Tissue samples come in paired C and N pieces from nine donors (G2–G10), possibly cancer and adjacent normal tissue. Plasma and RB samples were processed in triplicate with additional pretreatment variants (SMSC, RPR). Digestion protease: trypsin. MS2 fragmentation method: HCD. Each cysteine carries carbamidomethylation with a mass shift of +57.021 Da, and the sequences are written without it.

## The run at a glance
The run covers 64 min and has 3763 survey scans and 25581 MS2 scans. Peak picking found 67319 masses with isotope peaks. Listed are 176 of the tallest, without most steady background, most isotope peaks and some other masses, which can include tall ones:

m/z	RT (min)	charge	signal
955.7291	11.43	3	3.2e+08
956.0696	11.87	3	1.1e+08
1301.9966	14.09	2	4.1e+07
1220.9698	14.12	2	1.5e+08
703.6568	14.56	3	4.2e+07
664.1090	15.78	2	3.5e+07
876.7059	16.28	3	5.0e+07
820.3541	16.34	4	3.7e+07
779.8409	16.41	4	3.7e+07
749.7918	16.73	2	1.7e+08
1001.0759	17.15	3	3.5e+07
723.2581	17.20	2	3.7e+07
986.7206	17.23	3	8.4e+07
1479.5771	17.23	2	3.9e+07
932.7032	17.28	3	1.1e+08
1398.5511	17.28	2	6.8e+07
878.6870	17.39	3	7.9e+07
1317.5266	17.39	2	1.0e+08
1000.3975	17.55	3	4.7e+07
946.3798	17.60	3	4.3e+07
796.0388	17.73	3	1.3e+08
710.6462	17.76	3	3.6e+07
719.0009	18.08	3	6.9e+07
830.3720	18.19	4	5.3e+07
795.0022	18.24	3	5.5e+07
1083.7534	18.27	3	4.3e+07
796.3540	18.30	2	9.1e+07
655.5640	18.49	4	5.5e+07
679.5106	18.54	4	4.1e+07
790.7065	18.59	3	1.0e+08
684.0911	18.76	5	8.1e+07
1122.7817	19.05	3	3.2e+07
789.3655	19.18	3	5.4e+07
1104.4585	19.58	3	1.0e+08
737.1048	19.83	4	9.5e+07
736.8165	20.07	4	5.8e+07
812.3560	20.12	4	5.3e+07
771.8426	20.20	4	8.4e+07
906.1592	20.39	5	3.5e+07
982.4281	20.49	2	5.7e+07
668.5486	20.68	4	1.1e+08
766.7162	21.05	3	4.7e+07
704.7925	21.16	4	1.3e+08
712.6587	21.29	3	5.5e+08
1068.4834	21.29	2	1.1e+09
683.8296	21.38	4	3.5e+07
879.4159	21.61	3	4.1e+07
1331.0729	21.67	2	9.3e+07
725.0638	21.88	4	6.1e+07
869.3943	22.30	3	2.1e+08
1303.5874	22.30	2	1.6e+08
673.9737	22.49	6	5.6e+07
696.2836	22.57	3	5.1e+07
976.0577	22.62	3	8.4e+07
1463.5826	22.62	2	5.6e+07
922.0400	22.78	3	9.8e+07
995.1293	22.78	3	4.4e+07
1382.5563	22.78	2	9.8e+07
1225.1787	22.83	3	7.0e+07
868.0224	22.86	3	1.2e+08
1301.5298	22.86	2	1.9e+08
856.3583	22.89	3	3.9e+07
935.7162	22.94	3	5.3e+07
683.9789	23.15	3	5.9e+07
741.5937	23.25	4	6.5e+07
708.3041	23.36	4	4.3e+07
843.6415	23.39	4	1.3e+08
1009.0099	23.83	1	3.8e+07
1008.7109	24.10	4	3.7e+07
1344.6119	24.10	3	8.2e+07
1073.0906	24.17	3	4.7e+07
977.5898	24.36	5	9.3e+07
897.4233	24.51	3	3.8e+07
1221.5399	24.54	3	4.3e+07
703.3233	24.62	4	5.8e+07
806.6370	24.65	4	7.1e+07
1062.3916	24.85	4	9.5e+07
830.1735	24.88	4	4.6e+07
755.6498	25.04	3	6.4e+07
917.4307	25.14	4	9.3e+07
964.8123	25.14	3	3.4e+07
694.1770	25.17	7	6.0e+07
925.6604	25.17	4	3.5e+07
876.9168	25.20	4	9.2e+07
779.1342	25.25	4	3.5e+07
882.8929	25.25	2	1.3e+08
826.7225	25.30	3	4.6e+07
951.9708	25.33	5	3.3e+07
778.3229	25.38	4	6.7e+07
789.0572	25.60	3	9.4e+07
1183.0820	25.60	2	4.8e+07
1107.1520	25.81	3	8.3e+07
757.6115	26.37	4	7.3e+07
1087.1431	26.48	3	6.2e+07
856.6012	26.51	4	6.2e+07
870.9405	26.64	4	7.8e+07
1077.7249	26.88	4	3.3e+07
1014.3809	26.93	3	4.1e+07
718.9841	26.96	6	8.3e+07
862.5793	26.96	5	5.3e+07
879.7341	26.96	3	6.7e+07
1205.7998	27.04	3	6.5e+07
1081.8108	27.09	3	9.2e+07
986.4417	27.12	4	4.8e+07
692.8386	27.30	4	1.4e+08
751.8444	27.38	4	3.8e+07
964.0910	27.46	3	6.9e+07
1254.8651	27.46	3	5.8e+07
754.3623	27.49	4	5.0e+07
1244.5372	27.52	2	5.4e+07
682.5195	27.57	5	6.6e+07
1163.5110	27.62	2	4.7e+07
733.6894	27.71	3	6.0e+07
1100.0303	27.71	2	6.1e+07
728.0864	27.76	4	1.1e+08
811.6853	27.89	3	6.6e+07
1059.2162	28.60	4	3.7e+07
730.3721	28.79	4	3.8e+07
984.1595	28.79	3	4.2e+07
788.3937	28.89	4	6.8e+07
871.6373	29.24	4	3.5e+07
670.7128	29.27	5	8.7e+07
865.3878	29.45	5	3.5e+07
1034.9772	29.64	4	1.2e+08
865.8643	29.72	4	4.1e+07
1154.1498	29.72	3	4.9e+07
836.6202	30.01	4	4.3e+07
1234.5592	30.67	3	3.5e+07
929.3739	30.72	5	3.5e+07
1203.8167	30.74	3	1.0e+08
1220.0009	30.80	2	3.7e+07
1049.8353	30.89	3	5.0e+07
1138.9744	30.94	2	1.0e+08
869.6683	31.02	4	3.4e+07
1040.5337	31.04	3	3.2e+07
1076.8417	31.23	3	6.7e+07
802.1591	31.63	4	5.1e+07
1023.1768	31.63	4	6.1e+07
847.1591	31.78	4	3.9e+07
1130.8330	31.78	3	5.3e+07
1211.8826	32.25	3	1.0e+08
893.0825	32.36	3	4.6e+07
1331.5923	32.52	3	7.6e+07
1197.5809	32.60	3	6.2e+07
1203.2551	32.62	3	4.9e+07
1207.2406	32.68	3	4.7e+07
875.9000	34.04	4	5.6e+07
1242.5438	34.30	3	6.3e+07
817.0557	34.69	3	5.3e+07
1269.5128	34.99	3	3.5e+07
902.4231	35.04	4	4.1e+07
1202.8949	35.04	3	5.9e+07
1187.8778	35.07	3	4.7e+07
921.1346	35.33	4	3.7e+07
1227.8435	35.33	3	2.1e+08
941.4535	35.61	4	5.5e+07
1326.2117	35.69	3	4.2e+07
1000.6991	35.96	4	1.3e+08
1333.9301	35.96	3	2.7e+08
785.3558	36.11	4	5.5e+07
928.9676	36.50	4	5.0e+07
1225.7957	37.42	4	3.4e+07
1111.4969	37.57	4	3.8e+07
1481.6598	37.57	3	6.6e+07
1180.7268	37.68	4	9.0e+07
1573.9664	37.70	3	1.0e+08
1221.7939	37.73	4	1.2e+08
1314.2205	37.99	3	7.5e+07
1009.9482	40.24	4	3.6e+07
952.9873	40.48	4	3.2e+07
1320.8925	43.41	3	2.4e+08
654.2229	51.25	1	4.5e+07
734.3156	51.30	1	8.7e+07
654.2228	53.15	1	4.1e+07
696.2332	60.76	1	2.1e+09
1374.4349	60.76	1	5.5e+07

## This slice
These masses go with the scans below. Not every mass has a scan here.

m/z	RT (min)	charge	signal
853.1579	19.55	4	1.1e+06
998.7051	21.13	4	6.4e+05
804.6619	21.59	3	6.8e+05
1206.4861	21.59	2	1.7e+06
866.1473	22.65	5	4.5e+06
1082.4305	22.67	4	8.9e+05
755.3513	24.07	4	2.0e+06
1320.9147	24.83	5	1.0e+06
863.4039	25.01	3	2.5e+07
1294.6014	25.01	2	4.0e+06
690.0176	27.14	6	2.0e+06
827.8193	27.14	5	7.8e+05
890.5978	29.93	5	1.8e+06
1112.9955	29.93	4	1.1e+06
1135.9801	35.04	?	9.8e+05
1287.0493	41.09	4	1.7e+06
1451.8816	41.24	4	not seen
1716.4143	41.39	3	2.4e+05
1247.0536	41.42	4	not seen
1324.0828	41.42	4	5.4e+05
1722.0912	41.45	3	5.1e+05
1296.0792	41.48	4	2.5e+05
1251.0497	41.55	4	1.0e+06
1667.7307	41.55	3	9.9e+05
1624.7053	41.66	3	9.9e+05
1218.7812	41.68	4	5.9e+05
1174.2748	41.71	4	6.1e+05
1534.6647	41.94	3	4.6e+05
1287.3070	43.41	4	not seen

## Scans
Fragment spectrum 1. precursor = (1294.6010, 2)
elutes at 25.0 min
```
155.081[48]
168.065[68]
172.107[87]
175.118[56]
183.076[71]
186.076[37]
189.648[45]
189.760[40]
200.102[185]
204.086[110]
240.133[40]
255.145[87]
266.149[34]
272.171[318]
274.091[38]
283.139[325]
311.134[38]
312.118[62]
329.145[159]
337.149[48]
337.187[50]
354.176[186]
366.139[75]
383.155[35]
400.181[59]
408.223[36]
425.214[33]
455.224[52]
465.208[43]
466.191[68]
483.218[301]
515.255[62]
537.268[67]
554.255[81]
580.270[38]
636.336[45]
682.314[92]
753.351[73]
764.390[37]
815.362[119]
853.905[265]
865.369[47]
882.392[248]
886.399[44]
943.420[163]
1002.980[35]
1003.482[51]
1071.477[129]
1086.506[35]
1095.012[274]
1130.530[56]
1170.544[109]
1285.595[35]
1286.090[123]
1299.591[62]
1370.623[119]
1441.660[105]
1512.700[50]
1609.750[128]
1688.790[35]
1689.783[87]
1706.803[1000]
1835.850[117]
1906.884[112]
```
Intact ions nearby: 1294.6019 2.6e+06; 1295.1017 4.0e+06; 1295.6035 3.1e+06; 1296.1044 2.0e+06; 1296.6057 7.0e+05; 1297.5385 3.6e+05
Peaks accounted for:
y1 +R	175.118
y2 +P	272.171
y4 +NE	515.255
y7 +GNE	815.362
y8 +A	886.399
y9 +G	943.420
y10 +Q	1071.477
y11 +V	1170.544
y12 +E	1299.591
y13 +A	1370.623
y14 +A	1441.660
y15 +A	1512.700
y16 +P	1609.750
y17 +P	1706.803
y17++	853.905
y18 +E	1835.850
y19 +A	1906.884
y22++ +PGQ	1095.012
y23++ +A	1130.530
b2 +AQ	200.102
b3 +E	329.145
b4 +A	400.181
b6 +PG	554.255
b7 +Q	682.314
b8 +A	753.351
b9 +E	882.392
y2-NH3	255.145
y17-H2O	1688.790
y17-NH3	1689.783
y22-NH3++	1086.506
b2-NH3	183.076
b3-H2O	311.134
b3-NH3	312.118
b4-NH3	383.155
b9-NH3	865.369
a2	172.107
precursor-H2O++	1285.595
precursor-NH3++	1286.090
internal-PG	155.081
internal-PAA	240.133
internal-PPA	266.149
internal-PGQ	283.139
internal-PPAA	337.187
internal-APGQ	354.176
internal-PPAAA	408.223
internal-PGQAE	483.218
internal-PPAAAE	537.268
internal-PGQAEP	580.270
Shortlist:
1) AQEAPGQAEPPAAAEVQGAGNENEPR, 99%

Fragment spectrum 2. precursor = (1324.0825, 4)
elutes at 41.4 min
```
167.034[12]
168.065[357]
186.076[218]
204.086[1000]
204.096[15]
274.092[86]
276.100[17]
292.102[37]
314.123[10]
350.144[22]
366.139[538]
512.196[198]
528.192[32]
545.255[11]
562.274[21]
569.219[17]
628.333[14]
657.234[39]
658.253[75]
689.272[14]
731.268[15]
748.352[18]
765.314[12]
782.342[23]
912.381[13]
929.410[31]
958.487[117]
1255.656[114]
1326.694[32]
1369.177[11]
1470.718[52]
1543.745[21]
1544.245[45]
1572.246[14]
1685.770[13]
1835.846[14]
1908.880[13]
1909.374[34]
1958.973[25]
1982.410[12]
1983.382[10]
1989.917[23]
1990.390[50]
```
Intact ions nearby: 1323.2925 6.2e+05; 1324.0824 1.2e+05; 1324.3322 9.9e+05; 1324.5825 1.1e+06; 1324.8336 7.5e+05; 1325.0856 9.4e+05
Peaks accounted for:
y5	562.274
y6 +W	748.352
y8 +PI	958.487
y11 +PSI	1255.656
y11++	628.333
y12 +A	1326.694
b7	782.342
b8 +F	929.410
b7-NH3	765.314
b8-NH3	912.381
HexNAc-2H2O oxonium	168.065
HexNAc-H2O oxonium	186.076
HexNAc oxonium	204.086
HexHexNAc oxonium	366.139
Hex2HexNAc oxonium	528.192
Y0++	1369.177
Y1++	1470.718
Y2++	1572.246
Shortlist:
1) NPNNDQVFPNGTLAPSIPIWGGSWR plus an N-glycan near 2556 Da; its composition is open, 90%

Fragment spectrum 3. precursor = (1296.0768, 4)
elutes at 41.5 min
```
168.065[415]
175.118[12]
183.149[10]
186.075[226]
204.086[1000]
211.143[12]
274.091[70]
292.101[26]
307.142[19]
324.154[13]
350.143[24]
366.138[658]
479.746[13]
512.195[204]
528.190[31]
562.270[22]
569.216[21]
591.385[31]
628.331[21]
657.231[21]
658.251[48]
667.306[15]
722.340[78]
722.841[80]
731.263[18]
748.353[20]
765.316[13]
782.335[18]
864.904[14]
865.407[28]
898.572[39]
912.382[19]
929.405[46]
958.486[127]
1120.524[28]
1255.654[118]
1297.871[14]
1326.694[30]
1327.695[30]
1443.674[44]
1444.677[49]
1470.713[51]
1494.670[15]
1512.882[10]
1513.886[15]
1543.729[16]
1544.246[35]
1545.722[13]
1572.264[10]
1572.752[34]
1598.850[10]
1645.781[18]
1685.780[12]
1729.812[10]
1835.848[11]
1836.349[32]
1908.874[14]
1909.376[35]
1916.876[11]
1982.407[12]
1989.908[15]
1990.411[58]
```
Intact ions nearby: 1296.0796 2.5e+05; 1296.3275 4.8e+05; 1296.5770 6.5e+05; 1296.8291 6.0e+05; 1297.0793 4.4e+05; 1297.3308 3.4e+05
Peaks accounted for:
y1 +R	175.118
y5	562.270
y6 +W	748.353
y8 +PI	958.486
y8++	479.746
y11 +PSI	1255.654
y11++	628.331
y12 +A	1326.694
b7	782.335
b8 +F	929.405
b7-NH3	765.316
b8-NH3	912.382
HexNAc-2H2O oxonium	168.065
HexNAc-H2O oxonium	186.075
HexNAc oxonium	204.086
HexHexNAc oxonium	366.138
HexHexNAcFuc oxonium	512.195
Hex2HexNAc oxonium	528.190
Y1++	1470.713
Y1+Fuc++	1543.729
Y2++	1572.264
internal-IP-CO	183.149
internal-IP	211.143
y12 iso1	1327.695
Shortlist:
1) NPNNDQVFPNGTLAPSIPIWGGSWR plus an N-glycan near 2442 Da; its composition is open, taking the precursor as the M+2 isotope peak, 90%

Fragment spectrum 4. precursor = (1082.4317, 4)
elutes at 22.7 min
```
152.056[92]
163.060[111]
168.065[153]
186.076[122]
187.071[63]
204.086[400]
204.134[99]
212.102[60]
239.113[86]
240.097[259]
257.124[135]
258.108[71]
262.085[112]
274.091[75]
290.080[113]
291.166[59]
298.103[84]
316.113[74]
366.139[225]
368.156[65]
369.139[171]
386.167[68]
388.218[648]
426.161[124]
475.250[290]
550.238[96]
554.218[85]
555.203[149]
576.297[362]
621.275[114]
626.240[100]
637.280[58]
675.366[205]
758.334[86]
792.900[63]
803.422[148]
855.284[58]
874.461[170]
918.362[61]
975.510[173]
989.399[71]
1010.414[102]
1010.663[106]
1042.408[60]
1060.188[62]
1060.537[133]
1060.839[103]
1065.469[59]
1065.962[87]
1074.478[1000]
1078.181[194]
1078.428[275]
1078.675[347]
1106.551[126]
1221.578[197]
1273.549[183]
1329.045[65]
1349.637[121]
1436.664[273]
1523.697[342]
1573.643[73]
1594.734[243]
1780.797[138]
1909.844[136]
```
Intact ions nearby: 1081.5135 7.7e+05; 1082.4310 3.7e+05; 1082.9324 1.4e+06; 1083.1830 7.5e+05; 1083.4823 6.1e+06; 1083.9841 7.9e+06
Peaks accounted for:
y5	550.238
y6 +A	621.275
y7 +H	758.334
y8 +C	918.362
y9 +A	989.399
y12 +GVQ	1273.549
y12++	637.280
b2 +CE	290.080
b8	855.284
a2	262.085
precursor-NH3++++	1078.181
precursor-NH3++++ iso1	1078.428
precursor-NH3++++ iso2	1078.675
Shortlist:
1) CECGPGGHVTCQEGAACGPHEECRLEDGVQACHATGCGR, 60%
2) other, 40%

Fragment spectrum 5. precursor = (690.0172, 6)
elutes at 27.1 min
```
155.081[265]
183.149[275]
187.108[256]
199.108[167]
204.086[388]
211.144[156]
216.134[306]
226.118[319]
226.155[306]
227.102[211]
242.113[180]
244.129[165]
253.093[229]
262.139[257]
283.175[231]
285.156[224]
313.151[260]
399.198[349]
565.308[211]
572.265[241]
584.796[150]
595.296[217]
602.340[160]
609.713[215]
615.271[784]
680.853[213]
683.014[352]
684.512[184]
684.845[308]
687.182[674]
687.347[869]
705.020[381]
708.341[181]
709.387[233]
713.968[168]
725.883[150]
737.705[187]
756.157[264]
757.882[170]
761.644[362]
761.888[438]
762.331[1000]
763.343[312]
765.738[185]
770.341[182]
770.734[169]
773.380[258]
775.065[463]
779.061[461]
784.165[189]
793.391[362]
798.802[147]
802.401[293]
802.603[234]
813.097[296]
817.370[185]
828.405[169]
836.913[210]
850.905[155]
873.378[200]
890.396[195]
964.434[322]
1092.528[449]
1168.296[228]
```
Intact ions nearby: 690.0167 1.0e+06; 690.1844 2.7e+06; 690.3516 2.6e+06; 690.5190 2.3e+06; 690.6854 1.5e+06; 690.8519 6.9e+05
Peaks accounted for:
y2 +DK	262.139
y3 +H	399.198
y5 +SE	615.271
y6 +F	762.331
y7 +Q	890.396
y22+++	779.061
b2 +KD	244.129
b5 +VND	572.265
b8 +TGS	817.370
b9 +F	964.434
b10 +K	1092.528
b11++ +P	595.296
b13++ +PE	708.341
b14++ +V	757.882
b15++ +A	793.391
b16++ +S	836.913
b21+++	705.020
b23+++ +PI	775.065
y7-NH3	873.378
b2-H2O	226.118
b2-NH3	227.102
b16-NH3++	828.405
a2	216.134
precursor-NH3^6	687.182
internal-GP	155.081
internal-PI-CO	183.149
internal-PT	199.108
internal-PI	211.144
internal-KP	226.155
internal-PSG	242.113
internal-HD	253.093
internal-GPK	283.175
internal-PSGA	313.151
precursor-NH3^6 iso1	687.347
Shortlist:
1) KDVNDTGSFKPPEVASKPSGAPIIGPKPTSQNQFSEHDK, 99%

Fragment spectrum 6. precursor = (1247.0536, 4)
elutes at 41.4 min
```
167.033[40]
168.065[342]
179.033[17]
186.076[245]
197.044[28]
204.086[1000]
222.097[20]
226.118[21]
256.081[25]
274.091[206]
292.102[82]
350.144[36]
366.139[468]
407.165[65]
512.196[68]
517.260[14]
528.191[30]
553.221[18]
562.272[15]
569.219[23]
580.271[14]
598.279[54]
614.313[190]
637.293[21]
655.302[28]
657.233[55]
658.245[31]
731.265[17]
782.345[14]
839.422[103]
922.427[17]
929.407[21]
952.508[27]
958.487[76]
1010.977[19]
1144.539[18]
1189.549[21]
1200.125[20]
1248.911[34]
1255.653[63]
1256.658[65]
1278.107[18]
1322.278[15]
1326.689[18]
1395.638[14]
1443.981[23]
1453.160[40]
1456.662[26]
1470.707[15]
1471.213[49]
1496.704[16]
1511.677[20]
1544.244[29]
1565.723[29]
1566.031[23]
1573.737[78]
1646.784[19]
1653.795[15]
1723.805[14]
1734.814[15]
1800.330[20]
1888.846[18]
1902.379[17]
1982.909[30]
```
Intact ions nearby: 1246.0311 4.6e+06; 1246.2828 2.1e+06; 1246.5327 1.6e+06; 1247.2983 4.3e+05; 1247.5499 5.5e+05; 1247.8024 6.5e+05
Peaks accounted for: no assignments
Shortlist: unassigned

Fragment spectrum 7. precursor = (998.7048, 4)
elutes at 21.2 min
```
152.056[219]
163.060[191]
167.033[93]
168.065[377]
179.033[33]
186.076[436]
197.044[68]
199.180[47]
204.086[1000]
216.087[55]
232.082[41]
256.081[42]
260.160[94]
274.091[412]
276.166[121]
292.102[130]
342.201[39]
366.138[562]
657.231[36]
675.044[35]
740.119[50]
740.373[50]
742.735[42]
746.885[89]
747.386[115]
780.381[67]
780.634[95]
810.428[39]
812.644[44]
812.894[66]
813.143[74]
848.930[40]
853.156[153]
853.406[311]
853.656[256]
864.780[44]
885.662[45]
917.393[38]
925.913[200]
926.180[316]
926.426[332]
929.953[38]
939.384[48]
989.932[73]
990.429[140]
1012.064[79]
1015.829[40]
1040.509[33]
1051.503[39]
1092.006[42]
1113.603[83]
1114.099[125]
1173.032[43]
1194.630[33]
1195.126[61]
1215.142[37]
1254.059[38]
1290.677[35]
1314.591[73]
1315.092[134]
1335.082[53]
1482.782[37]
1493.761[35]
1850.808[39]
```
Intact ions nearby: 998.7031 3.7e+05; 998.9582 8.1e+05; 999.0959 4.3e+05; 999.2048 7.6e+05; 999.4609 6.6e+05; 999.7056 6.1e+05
Peaks accounted for: no assignments
Shortlist: unassigned

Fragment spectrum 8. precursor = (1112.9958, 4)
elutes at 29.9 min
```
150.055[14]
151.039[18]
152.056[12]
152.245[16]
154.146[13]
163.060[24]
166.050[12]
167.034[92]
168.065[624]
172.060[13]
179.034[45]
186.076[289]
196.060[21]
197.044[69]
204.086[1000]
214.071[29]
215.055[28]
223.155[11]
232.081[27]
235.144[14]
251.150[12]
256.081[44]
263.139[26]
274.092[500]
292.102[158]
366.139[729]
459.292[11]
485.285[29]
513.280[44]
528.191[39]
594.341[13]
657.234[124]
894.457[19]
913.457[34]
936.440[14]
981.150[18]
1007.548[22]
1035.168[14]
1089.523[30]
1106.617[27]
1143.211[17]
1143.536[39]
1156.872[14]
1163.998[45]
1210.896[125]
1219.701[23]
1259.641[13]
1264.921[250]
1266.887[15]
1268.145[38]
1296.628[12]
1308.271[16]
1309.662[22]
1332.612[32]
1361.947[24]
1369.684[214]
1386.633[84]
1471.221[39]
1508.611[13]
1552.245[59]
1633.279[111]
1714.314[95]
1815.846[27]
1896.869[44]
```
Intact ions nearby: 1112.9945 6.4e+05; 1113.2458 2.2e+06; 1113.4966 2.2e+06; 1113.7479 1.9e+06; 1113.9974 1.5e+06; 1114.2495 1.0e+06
Peaks accounted for:
y4	459.292
y8	936.440
b2 +VY	263.139
b4 +IH	513.280
b7 +PFH	894.457
b8 +L	1007.548
b9 +V	1106.617
b10 +I	1219.701
a2	235.144
a4	485.285
HexNAc-2H2O oxonium	168.065
HexNAc-H2O oxonium	186.076
HexNAc oxonium	204.086
NeuAc-H2O oxonium	274.092
NeuAc oxonium	292.102
HexHexNAc oxonium	366.139
Hex2HexNAc oxonium	528.191
HexHexNAcNeuAc oxonium	657.234
Y1+++	913.457
Y2+++	981.150
Y3+++	1035.168
Y5+++	1143.211
Y0++	1268.145
Y1++	1369.684
Y2++	1471.221
Y3++	1552.245
Y4++	1633.279
Y5++	1714.314
internal-IH-CO	223.155
internal-IH	251.150
internal-PFHLV	594.341
Y5+++ iso1	1143.536
Shortlist:
1) VYIHPFHLVIHN[+1913.6770]ESTCEQLAK, 90%

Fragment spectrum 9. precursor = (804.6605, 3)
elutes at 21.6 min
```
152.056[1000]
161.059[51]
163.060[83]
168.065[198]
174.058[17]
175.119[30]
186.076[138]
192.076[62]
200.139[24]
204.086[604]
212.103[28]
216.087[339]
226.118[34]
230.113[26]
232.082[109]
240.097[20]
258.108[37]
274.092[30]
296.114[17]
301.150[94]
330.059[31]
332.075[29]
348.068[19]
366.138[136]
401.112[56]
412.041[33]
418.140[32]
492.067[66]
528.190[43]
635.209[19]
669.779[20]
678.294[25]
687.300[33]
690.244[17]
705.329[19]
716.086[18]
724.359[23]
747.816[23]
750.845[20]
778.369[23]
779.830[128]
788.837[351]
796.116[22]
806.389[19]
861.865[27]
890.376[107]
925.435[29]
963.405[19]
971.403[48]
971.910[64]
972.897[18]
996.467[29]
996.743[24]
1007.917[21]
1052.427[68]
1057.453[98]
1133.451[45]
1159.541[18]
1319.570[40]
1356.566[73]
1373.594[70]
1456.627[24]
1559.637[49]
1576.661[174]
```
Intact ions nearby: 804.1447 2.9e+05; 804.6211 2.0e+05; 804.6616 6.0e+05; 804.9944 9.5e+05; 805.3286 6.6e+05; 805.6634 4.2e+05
Peaks accounted for:
y1 +R	175.119
b2 +QE	258.108
b3 +C	418.140
y6-NH3	705.329
b2-H2O	240.097
b3-NH3	401.112
b5-NH3	635.209
a2	230.113
HexNAc-2H2O oxonium	168.065
HexNAc-H2O oxonium	186.076
HexNAc oxonium	204.086
HexHexNAc oxonium	366.138
Hex2HexNAc oxonium	528.190
Y0++	687.300
Y1++	788.837
Y1+Fuc++	861.865
Y2++	890.376
Y2+Fuc++	963.405
Y3++	971.403
Y4++	1052.427
Y5++	1133.451
Y0	1373.594
Y1	1576.661
Y3++ iso1	971.910
Shortlist:
1) QECYAFN[+1038.3751]GTQR, 90%

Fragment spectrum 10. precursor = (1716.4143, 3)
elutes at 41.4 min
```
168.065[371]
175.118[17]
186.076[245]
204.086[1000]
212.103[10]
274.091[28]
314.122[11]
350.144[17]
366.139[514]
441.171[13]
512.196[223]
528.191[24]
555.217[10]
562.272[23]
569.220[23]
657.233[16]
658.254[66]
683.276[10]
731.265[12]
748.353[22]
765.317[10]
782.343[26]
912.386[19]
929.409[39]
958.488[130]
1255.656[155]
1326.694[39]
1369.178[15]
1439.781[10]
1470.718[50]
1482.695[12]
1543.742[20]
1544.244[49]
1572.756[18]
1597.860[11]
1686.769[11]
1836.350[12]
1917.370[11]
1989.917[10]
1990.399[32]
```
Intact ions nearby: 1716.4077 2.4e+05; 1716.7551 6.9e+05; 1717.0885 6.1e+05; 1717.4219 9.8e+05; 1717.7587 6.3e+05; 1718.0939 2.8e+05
Peaks accounted for:
y1 +R	175.118
y5	562.272
y6 +W	748.353
y8 +PI	958.488
y11 +PSI	1255.656
y12 +A	1326.694
y13 +L	1439.781
y15 +GT	1597.860
b2 +NP	212.103
b5 +NND	555.217
b6 +Q	683.276
b7 +V	782.343
b8 +F	929.409
b14	1482.695
b7-NH3	765.317
b8-NH3	912.386
HexNAc-2H2O oxonium	168.065
HexNAc-H2O oxonium	186.076
HexNAc oxonium	204.086
NeuAc-H2O oxonium	274.091
HexHexNAc oxonium	366.139
HexHexNAcFuc oxonium	512.196
Hex2HexNAc oxonium	528.191
HexHexNAcNeuAc oxonium	657.233
Y0++	1369.178
Y1++	1470.718
Y1+Fuc++	1543.742
internal-PNND	441.171
Y1+Fuc++ iso1	1544.244
Shortlist:
1) NPNNDQVFPNGTLAPSIPIWGGSWR carrying about 2409 Da of N-glycan of unsettled composition, taking the precursor as the M+1 isotope peak, 90%

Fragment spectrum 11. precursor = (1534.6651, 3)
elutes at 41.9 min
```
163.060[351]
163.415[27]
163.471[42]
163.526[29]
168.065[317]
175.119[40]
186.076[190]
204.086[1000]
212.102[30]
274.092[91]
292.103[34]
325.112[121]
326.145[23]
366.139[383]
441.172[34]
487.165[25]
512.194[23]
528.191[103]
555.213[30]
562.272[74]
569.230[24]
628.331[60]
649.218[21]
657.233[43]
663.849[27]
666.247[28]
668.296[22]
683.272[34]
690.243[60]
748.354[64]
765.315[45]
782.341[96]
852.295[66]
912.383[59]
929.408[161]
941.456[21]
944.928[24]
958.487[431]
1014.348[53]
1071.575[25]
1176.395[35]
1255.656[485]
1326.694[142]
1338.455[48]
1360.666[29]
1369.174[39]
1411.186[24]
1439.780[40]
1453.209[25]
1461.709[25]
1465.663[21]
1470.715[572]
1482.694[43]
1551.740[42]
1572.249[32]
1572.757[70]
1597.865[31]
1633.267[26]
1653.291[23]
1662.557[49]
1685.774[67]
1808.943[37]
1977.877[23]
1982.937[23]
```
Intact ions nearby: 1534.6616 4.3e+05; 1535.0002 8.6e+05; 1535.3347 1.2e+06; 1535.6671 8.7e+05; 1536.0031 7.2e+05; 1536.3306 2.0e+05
Peaks accounted for:
y1 +R	175.119
y5	562.272
y6 +W	748.354
y8 +PI	958.487
y9 +I	1071.575
y11 +PS	1255.656
y11++	628.331
y12 +A	1326.694
y12++	663.849
y13 +L	1439.780
y17	1808.943
b2 +NP	212.102
b3 +N	326.145
b5 +ND	555.213
b6 +Q	683.272
b7 +V	782.341
b8 +F	929.408
b14	1482.694
y8-NH3	941.456
b6-NH3	666.247
b7-NH3	765.315
b8-NH3	912.383
b14-NH3	1465.663
HexNAc-2H2O oxonium	168.065
HexNAc-H2O oxonium	186.076
HexNAc oxonium	204.086
HexHexNAc oxonium	366.139
Hex2HexNAc oxonium	528.191
Y0++	1369.174
Y1++	1470.715
Y2++	1572.249
Y3++	1653.291
internal-PNND	441.172
internal-PNNDQ	569.230
internal-PNNDQV	668.296
Y2++ iso1	1572.757
Shortlist:
1) NPNNDQVFPNGTLAPSIPIWGGSWR plus an N-glycan near 1865 Da; its composition is open, 90%

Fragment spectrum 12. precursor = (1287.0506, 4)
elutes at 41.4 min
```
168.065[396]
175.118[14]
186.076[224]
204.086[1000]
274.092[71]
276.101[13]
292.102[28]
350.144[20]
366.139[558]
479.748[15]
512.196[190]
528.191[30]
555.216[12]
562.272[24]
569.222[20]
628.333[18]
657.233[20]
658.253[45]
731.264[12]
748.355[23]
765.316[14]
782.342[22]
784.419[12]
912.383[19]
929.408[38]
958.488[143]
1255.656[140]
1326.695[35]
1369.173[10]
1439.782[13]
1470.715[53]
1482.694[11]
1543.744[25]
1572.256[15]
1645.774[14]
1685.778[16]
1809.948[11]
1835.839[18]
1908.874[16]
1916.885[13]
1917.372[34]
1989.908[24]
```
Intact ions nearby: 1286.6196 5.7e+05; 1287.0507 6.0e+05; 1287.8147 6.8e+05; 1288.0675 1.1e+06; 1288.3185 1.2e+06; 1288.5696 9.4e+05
Peaks accounted for:
y1 +R	175.118
y5	562.272
y6 +W	748.355
y8 +PI	958.488
y8++	479.748
y11 +PSI	1255.656
y11++	628.333
y12 +A	1326.695
y13 +L	1439.782
b5	555.216
b7 +QV	782.342
b8 +F	929.408
b14	1482.694
b7-NH3	765.316
b8-NH3	912.383
HexNAc-2H2O oxonium	168.065
HexNAc-H2O oxonium	186.076
HexNAc oxonium	204.086
NeuAc-H2O oxonium	274.092
NeuAc oxonium	292.102
HexHexNAc oxonium	366.139
Hex2HexNAc oxonium	528.191
HexHexNAcNeuAc oxonium	657.233
Y0++	1369.173
Y1++	1470.715
Y2++	1572.256
Shortlist:
1) NPNNDQVFPNGTLAPSIPIWGGSWR carrying about 2408 Da of N-glycan of unsettled composition, 90%

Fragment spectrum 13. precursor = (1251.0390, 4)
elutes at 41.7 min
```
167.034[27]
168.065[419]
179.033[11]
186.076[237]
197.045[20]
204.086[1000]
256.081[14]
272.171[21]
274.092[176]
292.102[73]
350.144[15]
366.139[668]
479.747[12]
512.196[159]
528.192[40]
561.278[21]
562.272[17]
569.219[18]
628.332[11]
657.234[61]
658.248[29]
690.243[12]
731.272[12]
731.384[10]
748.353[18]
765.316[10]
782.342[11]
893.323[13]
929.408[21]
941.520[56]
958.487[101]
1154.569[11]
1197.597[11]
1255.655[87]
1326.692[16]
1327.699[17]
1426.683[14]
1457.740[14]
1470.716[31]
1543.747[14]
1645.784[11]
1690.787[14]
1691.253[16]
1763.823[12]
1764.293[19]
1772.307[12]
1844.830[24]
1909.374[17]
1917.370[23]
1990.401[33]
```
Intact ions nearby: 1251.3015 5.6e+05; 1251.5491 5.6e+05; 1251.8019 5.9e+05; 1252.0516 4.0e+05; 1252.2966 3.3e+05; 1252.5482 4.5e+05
Peaks accounted for:
y5	562.272
y6 +W	748.353
y8 +PI	958.487
y8++	479.747
y11 +PSI	1255.655
y11++	628.332
y12 +A	1326.692
b7	782.342
b8 +F	929.408
y22-H2O++	1197.597
b7-NH3	765.316
HexNAc-2H2O oxonium	168.065
HexNAc-H2O oxonium	186.076
HexNAc oxonium	204.086
NeuAc-H2O oxonium	274.092
NeuAc oxonium	292.102
HexHexNAc oxonium	366.139
HexHexNAcFuc oxonium	512.196
Hex2HexNAc oxonium	528.192
HexHexNAcNeuAc oxonium	657.234
Y1++	1470.716
Y1+Fuc++	1543.747
y12 iso1	1327.699
Shortlist:
1) NPNNDQVFPN[+2262.8143]GTLAPSIPIWGGSWR as its M+1 isotope, 90%

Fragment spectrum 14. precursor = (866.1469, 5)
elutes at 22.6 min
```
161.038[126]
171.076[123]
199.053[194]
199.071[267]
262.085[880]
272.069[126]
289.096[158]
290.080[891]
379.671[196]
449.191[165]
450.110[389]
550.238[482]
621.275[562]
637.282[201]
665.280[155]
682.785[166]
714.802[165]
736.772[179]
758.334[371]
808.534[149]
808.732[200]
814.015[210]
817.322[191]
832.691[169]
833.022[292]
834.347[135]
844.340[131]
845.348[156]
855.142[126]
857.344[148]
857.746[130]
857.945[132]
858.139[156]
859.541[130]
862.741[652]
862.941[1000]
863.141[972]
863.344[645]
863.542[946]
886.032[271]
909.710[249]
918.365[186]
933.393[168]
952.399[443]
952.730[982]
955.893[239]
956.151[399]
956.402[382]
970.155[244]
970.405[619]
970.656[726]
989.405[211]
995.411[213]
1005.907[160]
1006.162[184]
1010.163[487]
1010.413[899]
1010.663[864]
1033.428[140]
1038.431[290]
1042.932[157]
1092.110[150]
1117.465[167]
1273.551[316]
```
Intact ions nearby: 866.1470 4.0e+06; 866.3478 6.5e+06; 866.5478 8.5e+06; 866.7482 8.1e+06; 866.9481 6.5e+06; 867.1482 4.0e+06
Peaks accounted for:
y4	449.191
y5 +T	550.238
y6 +A	621.275
y7 +H	758.334
y7++	379.671
y8 +C	918.365
y9 +A	989.405
y10 +Q	1117.465
y12 +GV	1273.551
y12++	637.282
y22+++	832.691
y23+++ +C	886.032
y24+++ +A	909.710
y25+++ +A	933.393
y26+++ +G	952.399
y27+++ +E	995.411
b2 +CE	290.080
b3 +C	450.110
b13++	736.772
b2-H2O	272.069
a2	262.085
precursor-NH3^5	862.741
internal-ACG	289.096
y22+++ iso1	833.022
precursor-NH3^5 iso1	862.941
precursor-NH3^5 iso2	863.141
precursor-NH3^5 iso3	863.344
y26+++ iso1	952.730
Shortlist:
1) CECGPGGHVTCQEGAACGPHEECRLEDGVQACHATGCGR, 90%

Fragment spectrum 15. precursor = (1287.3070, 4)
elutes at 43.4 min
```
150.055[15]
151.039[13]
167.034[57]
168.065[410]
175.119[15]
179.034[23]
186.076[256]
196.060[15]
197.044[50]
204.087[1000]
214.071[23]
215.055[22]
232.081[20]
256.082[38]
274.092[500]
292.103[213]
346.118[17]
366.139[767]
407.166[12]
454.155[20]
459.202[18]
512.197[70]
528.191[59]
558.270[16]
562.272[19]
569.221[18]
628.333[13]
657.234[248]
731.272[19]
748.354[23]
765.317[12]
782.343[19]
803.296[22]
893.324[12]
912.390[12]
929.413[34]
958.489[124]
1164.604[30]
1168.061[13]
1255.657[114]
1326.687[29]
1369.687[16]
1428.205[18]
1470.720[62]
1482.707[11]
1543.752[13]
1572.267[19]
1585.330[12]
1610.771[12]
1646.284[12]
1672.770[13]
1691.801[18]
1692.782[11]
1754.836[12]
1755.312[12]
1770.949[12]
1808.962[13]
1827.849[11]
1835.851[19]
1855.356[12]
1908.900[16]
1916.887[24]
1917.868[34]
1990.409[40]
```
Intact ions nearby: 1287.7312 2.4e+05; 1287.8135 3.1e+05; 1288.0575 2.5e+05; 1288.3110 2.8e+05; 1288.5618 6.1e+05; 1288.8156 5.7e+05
Peaks accounted for:
y1 +R	175.119
y5	562.272
y6 +W	748.354
y8 +PI	958.489
y11 +PSI	1255.657
y11++	628.333
y12 +A	1326.687
b7	782.343
b8 +F	929.413
b14	1482.707
b7-NH3	765.317
b8-NH3	912.390
HexNAc-2H2O oxonium	168.065
HexNAc-H2O oxonium	186.076
HexNAc oxonium	204.087
NeuAc-H2O oxonium	274.092
NeuAc oxonium	292.103
HexHexNAc oxonium	366.139
HexHexNAcFuc oxonium	512.197
Hex2HexNAc oxonium	528.191
HexHexNAcNeuAc oxonium	657.234
Y1++	1470.720
Y1+Fuc++	1543.752
Y2++	1572.267
Shortlist:
1) NPNNDQVFPNGTLAPSIPIWGGSWR plus an N-glycan near 2409 Da; its composition is open, 90%

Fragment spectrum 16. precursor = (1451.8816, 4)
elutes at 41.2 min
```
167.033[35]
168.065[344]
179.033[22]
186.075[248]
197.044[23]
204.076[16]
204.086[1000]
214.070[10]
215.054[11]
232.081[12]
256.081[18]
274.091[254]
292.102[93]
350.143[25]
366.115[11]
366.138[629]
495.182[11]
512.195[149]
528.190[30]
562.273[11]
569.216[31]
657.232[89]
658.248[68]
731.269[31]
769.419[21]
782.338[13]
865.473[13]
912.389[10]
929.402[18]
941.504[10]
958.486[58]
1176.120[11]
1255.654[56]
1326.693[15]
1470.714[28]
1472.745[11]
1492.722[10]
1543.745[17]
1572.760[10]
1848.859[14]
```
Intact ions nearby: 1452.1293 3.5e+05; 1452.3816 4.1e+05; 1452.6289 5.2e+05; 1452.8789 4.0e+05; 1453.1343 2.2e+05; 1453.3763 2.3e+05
Peaks accounted for:
y5	562.273
y8 +PIW	958.486
y11 +PSI	1255.654
y12 +A	1326.693
b7	782.338
b8 +F	929.402
b8-NH3	912.389
HexNAc-2H2O oxonium	168.065
HexNAc-H2O oxonium	186.075
HexNAc oxonium	204.086
NeuAc-H2O oxonium	274.091
NeuAc oxonium	292.102
HexHexNAc oxonium	366.138
HexHexNAcFuc oxonium	512.195
Hex2HexNAc oxonium	528.190
HexHexNAcNeuAc oxonium	657.232
Y1++	1470.714
Y1+Fuc++	1543.745
Shortlist:
1) NPNNDQVFPNGTLAPSIPIWGGSWR with an N-glycan of about 3065 Da, composition not settled, taking the precursor as the M+2 isotope peak, 90%

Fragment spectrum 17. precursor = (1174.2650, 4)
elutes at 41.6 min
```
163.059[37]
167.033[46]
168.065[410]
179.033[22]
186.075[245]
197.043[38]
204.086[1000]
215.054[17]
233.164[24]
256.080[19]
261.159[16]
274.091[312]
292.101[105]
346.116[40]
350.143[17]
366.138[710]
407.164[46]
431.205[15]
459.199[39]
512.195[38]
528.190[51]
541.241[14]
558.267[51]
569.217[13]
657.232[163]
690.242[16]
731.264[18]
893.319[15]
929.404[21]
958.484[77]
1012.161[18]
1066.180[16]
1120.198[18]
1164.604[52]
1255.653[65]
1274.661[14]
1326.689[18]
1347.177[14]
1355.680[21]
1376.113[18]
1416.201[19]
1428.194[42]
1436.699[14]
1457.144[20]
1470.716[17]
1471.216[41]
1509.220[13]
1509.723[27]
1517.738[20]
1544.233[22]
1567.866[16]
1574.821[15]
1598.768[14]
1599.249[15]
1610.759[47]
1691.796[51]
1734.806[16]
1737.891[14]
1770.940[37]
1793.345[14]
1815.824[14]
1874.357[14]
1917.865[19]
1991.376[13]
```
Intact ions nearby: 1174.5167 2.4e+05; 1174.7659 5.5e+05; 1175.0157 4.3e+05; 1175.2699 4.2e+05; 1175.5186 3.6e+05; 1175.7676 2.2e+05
Peaks accounted for: no assignments
Shortlist: unassigned

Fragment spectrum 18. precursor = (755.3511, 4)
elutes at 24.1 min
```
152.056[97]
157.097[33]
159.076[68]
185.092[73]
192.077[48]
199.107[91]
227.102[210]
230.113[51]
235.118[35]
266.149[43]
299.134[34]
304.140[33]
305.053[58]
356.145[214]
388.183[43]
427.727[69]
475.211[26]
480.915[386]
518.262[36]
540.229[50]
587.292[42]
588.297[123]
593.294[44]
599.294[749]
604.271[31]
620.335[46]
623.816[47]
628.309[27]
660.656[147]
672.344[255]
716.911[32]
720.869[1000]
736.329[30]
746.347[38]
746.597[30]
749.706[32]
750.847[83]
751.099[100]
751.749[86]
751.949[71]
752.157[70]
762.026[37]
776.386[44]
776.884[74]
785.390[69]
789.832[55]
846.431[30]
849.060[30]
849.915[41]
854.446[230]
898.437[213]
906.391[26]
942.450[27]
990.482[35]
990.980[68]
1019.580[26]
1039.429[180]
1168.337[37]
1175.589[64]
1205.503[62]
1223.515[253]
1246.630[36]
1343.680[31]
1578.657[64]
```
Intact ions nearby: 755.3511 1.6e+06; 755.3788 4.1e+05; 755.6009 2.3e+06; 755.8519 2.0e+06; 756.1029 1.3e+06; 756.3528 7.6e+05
Peaks accounted for:
y6	620.335
y8 +PH	854.446
y8++	427.727
y11 +PSH	1175.589
y11++	588.297
y12 +A	1246.630
y12++	623.816
y13 +P	1343.680
y13++	672.344
y14++ +P	720.869
y14+++	480.915
y15++ +E	785.390
y16++ +E	849.915
y17++ +P	898.437
y17+++	599.294
y18+++ +S	628.309
y19++ +P	990.482
y19+++	660.656
b2 +TG	159.076
b3 +A	230.113
b5 +SA	388.183
b6 +S	475.211
b8 +FN	736.329
b11 +STD	1039.429
b13 +PS	1223.515
b16 +PEE	1578.657
y15-H2O++	776.386
y15-NH3++	776.884
b4-H2O	299.134
b7-H2O	604.271
b10-H2O	906.391
b13-H2O	1205.503
precursor-H2O++++	750.847
precursor-NH3++++	751.099
internal-PS-CO	157.097
internal-PS	185.092
internal-PE-CO	199.107
internal-PE	227.102
internal-HP	235.118
internal-PPA	266.149
internal-PEE	356.145
internal-PSPEE	540.229
internal-PPAPSH	587.292
y19++ iso1	990.980
Shortlist:
1) TGASASFNSTDPSPEEPPAPSHPHTSSLGR, 99%

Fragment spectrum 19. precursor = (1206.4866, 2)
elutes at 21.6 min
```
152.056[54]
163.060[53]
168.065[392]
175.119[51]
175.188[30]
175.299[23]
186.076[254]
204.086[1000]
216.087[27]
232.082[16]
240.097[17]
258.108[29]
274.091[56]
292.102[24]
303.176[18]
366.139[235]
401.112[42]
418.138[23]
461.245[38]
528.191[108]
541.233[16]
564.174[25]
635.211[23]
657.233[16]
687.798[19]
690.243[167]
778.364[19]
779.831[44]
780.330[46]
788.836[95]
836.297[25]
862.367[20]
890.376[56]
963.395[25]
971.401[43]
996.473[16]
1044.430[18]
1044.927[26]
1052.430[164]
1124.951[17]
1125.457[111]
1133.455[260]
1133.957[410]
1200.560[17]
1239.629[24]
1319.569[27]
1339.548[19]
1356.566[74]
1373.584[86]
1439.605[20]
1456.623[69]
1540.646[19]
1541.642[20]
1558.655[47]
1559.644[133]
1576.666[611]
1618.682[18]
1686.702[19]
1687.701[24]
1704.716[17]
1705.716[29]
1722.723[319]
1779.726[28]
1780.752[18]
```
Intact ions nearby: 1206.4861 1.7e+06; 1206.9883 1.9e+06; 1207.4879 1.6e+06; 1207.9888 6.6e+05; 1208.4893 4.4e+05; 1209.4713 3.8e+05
Peaks accounted for:
y1 +R	175.119
y2 +Q	303.176
y4 +GT	461.245
b2 +QE	258.108
b3 +C	418.138
b2-H2O	240.097
b3-NH3	401.112
b4-NH3	564.174
b5-NH3	635.211
HexNAc-2H2O oxonium	168.065
HexNAc-H2O oxonium	186.076
HexNAc oxonium	204.086
HexHexNAc oxonium	366.139
Hex2HexNAc oxonium	528.191
Y1++	788.836
Y2++	890.376
Y2+Fuc++	963.395
Y3++	971.401
Y4++	1052.430
Y5++	1133.455
Y0	1373.584
Y1	1576.666
Y1+Fuc	1722.723
Y5++ iso1	1133.957
Shortlist:
1) QECYAFNGTQR with an N-glycan of about 1038 Da, composition not settled, 90%

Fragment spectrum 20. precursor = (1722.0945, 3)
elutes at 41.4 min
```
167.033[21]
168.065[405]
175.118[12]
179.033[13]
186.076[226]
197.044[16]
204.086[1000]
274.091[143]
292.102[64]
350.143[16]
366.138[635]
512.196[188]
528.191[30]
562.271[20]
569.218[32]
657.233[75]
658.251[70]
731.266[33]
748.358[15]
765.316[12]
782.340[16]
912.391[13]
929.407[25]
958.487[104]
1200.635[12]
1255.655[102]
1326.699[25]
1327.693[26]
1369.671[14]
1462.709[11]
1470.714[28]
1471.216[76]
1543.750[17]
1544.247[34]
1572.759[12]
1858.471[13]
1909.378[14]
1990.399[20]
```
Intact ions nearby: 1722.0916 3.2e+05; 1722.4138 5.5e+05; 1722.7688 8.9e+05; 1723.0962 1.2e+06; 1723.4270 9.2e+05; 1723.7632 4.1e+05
Peaks accounted for:
y1 +R	175.118
y5	562.271
y6 +W	748.358
y8 +PI	958.487
y11 +PSI	1255.655
y12 +A	1326.699
b7	782.340
b8 +F	929.407
b7-NH3	765.316
HexNAc-2H2O oxonium	168.065
HexNAc-H2O oxonium	186.076
HexNAc oxonium	204.086
HexHexNAc oxonium	366.138
HexHexNAcFuc oxonium	512.196
Hex2HexNAc oxonium	528.191
Y1++	1470.714
Y1+Fuc++	1543.750
y12 iso1	1327.693
Y1++ iso1	1471.216
Y1+Fuc++ iso1	1544.247
Shortlist:
1) NPNNDQVFPNGTLAPSIPIWGGSWR carrying about 2426 Da of N-glycan of unsettled composition, taking the precursor as the M+1 isotope peak, 90%

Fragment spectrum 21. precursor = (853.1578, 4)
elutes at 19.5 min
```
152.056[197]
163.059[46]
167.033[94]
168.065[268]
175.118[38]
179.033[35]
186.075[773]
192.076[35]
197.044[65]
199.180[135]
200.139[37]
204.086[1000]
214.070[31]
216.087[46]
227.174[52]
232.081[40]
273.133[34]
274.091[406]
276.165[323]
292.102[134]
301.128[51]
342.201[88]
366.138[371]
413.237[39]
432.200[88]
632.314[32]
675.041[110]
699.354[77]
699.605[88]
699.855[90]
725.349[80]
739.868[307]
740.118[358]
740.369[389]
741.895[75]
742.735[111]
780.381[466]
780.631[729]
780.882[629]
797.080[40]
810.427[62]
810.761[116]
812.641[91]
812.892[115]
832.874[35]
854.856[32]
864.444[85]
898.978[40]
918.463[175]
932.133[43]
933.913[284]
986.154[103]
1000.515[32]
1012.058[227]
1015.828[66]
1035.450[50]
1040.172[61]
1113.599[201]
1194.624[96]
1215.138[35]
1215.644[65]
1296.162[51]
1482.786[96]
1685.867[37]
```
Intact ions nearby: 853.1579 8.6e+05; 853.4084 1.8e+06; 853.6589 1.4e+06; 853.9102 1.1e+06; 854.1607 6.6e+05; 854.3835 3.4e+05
Peaks accounted for: no assignments
Shortlist: not identified

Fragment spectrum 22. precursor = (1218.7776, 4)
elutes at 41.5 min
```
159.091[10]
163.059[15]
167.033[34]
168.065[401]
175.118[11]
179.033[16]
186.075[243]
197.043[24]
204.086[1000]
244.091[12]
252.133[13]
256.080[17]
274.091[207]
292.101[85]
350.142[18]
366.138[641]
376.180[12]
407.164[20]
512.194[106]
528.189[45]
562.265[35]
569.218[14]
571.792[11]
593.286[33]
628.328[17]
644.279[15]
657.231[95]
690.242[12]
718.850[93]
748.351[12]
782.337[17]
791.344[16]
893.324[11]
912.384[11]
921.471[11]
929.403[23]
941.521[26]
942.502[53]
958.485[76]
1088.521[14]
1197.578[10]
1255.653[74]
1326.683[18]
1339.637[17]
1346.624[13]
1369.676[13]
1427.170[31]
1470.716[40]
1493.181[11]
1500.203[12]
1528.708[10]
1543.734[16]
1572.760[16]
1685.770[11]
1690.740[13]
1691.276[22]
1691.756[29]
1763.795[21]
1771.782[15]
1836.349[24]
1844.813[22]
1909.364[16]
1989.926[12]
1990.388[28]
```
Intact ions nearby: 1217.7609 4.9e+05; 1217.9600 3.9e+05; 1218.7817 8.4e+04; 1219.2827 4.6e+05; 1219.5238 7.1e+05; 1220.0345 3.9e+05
Peaks accounted for:
y1 +R	175.118
y5	562.265
y6 +W	748.351
y8 +PI	958.485
y11 +PSI	1255.653
y11++	628.328
y12 +A	1326.683
b7	782.337
b8 +F	929.403
b8-NH3	912.384
HexNAc-2H2O oxonium	168.065
HexNAc-H2O oxonium	186.075
HexNAc oxonium	204.086
HexHexNAc oxonium	366.138
HexHexNAcFuc oxonium	512.194
Hex2HexNAc oxonium	528.189
Y1++	1470.716
Y1+Fuc++	1543.734
internal-DQ	244.091
W immonium	159.091
Shortlist:
1) NPNNDQVFPNGTLAPSIPIWGGSWR carrying about 2134 Da of N-glycan of unsettled composition, taking the precursor as the M+1 isotope peak, 90%

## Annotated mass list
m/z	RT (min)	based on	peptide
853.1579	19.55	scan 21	no label
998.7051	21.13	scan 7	no label
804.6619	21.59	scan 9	QECYAFN[+1038.3751]GTQR
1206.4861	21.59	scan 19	QECYAFNGTQR plus an N-glycan near 1038 Da; its composition is open
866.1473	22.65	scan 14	CECGPGGHVTCQEGAACGPHEECRLEDGVQACHATGCGR
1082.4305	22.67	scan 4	CECGPGGHVTCQEGAACGPHEECRLEDGVQACHATGCGR (uncertain)
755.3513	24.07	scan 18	TGASASFNSTDPSPEEPPAPSHPHTSSLGR
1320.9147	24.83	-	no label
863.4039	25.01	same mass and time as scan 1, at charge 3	AQEAPGQAEPPAAAEVQGAGNENEPR
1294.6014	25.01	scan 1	AQEAPGQAEPPAAAEVQGAGNENEPR
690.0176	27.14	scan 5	KDVNDTGSFKPPEVASKPSGAPIIGPKPTSQNQFSEHDK
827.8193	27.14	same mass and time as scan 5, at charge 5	KDVNDTGSFKPPEVASKPSGAPIIGPKPTSQNQFSEHDK
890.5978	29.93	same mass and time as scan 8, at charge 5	VYIHPFHLVIHN[+1913.6770]ESTCEQLAK
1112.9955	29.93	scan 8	VYIHPFHLVIHN[+1913.6770]ESTCEQLAK
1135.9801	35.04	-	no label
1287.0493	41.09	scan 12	NPNNDQVFPNGTLAPSIPIWGGSWR, glycosylated (about 2408 Da of glycan, composition uncertain)
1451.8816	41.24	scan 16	NPNNDQVFPNGTLAPSIPIWGGSWR, glycosylated (about 3065 Da of glycan, composition uncertain), taking the precursor as the M+2 isotope peak
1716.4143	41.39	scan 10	NPNNDQVFPNGTLAPSIPIWGGSWR plus an N-glycan near 2409 Da; its composition is open, taking the precursor as the M+1 isotope peak
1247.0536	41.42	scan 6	no label
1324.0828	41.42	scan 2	NPNNDQVFPNGTLAPSIPIWGGSWR with an N-glycan of about 2556 Da, composition not settled
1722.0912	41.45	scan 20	NPNNDQVFPNGTLAPSIPIWGGSWR with an N-glycan of about 2426 Da, composition not settled, taking the precursor as the M+1 isotope peak
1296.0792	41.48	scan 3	NPNNDQVFPNGTLAPSIPIWGGSWR, glycosylated (about 2442 Da of glycan, composition uncertain), taking the precursor as the M+2 isotope peak
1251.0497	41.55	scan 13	NPNNDQVFPN[+2262.8143]GTLAPSIPIWGGSWR as its M+1 isotope
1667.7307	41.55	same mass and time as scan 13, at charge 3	NPNNDQVFPN[+2262.8143]GTLAPSIPIWGGSWR as its M+1 isotope
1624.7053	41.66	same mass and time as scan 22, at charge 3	NPNNDQVFPNGTLAPSIPIWGGSWR plus an N-glycan near 2134 Da; its composition is open, taking the precursor as the M+1 isotope peak
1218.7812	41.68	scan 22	NPNNDQVFPNGTLAPSIPIWGGSWR plus an N-glycan near 2134 Da; its composition is open, taking the precursor as the M+1 isotope peak
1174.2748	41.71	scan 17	no label
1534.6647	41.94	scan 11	NPNNDQVFPNGTLAPSIPIWGGSWR with an N-glycan of about 1865 Da, composition not settled
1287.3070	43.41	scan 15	NPNNDQVFPNGTLAPSIPIWGGSWR plus an N-glycan near 2409 Da; its composition is open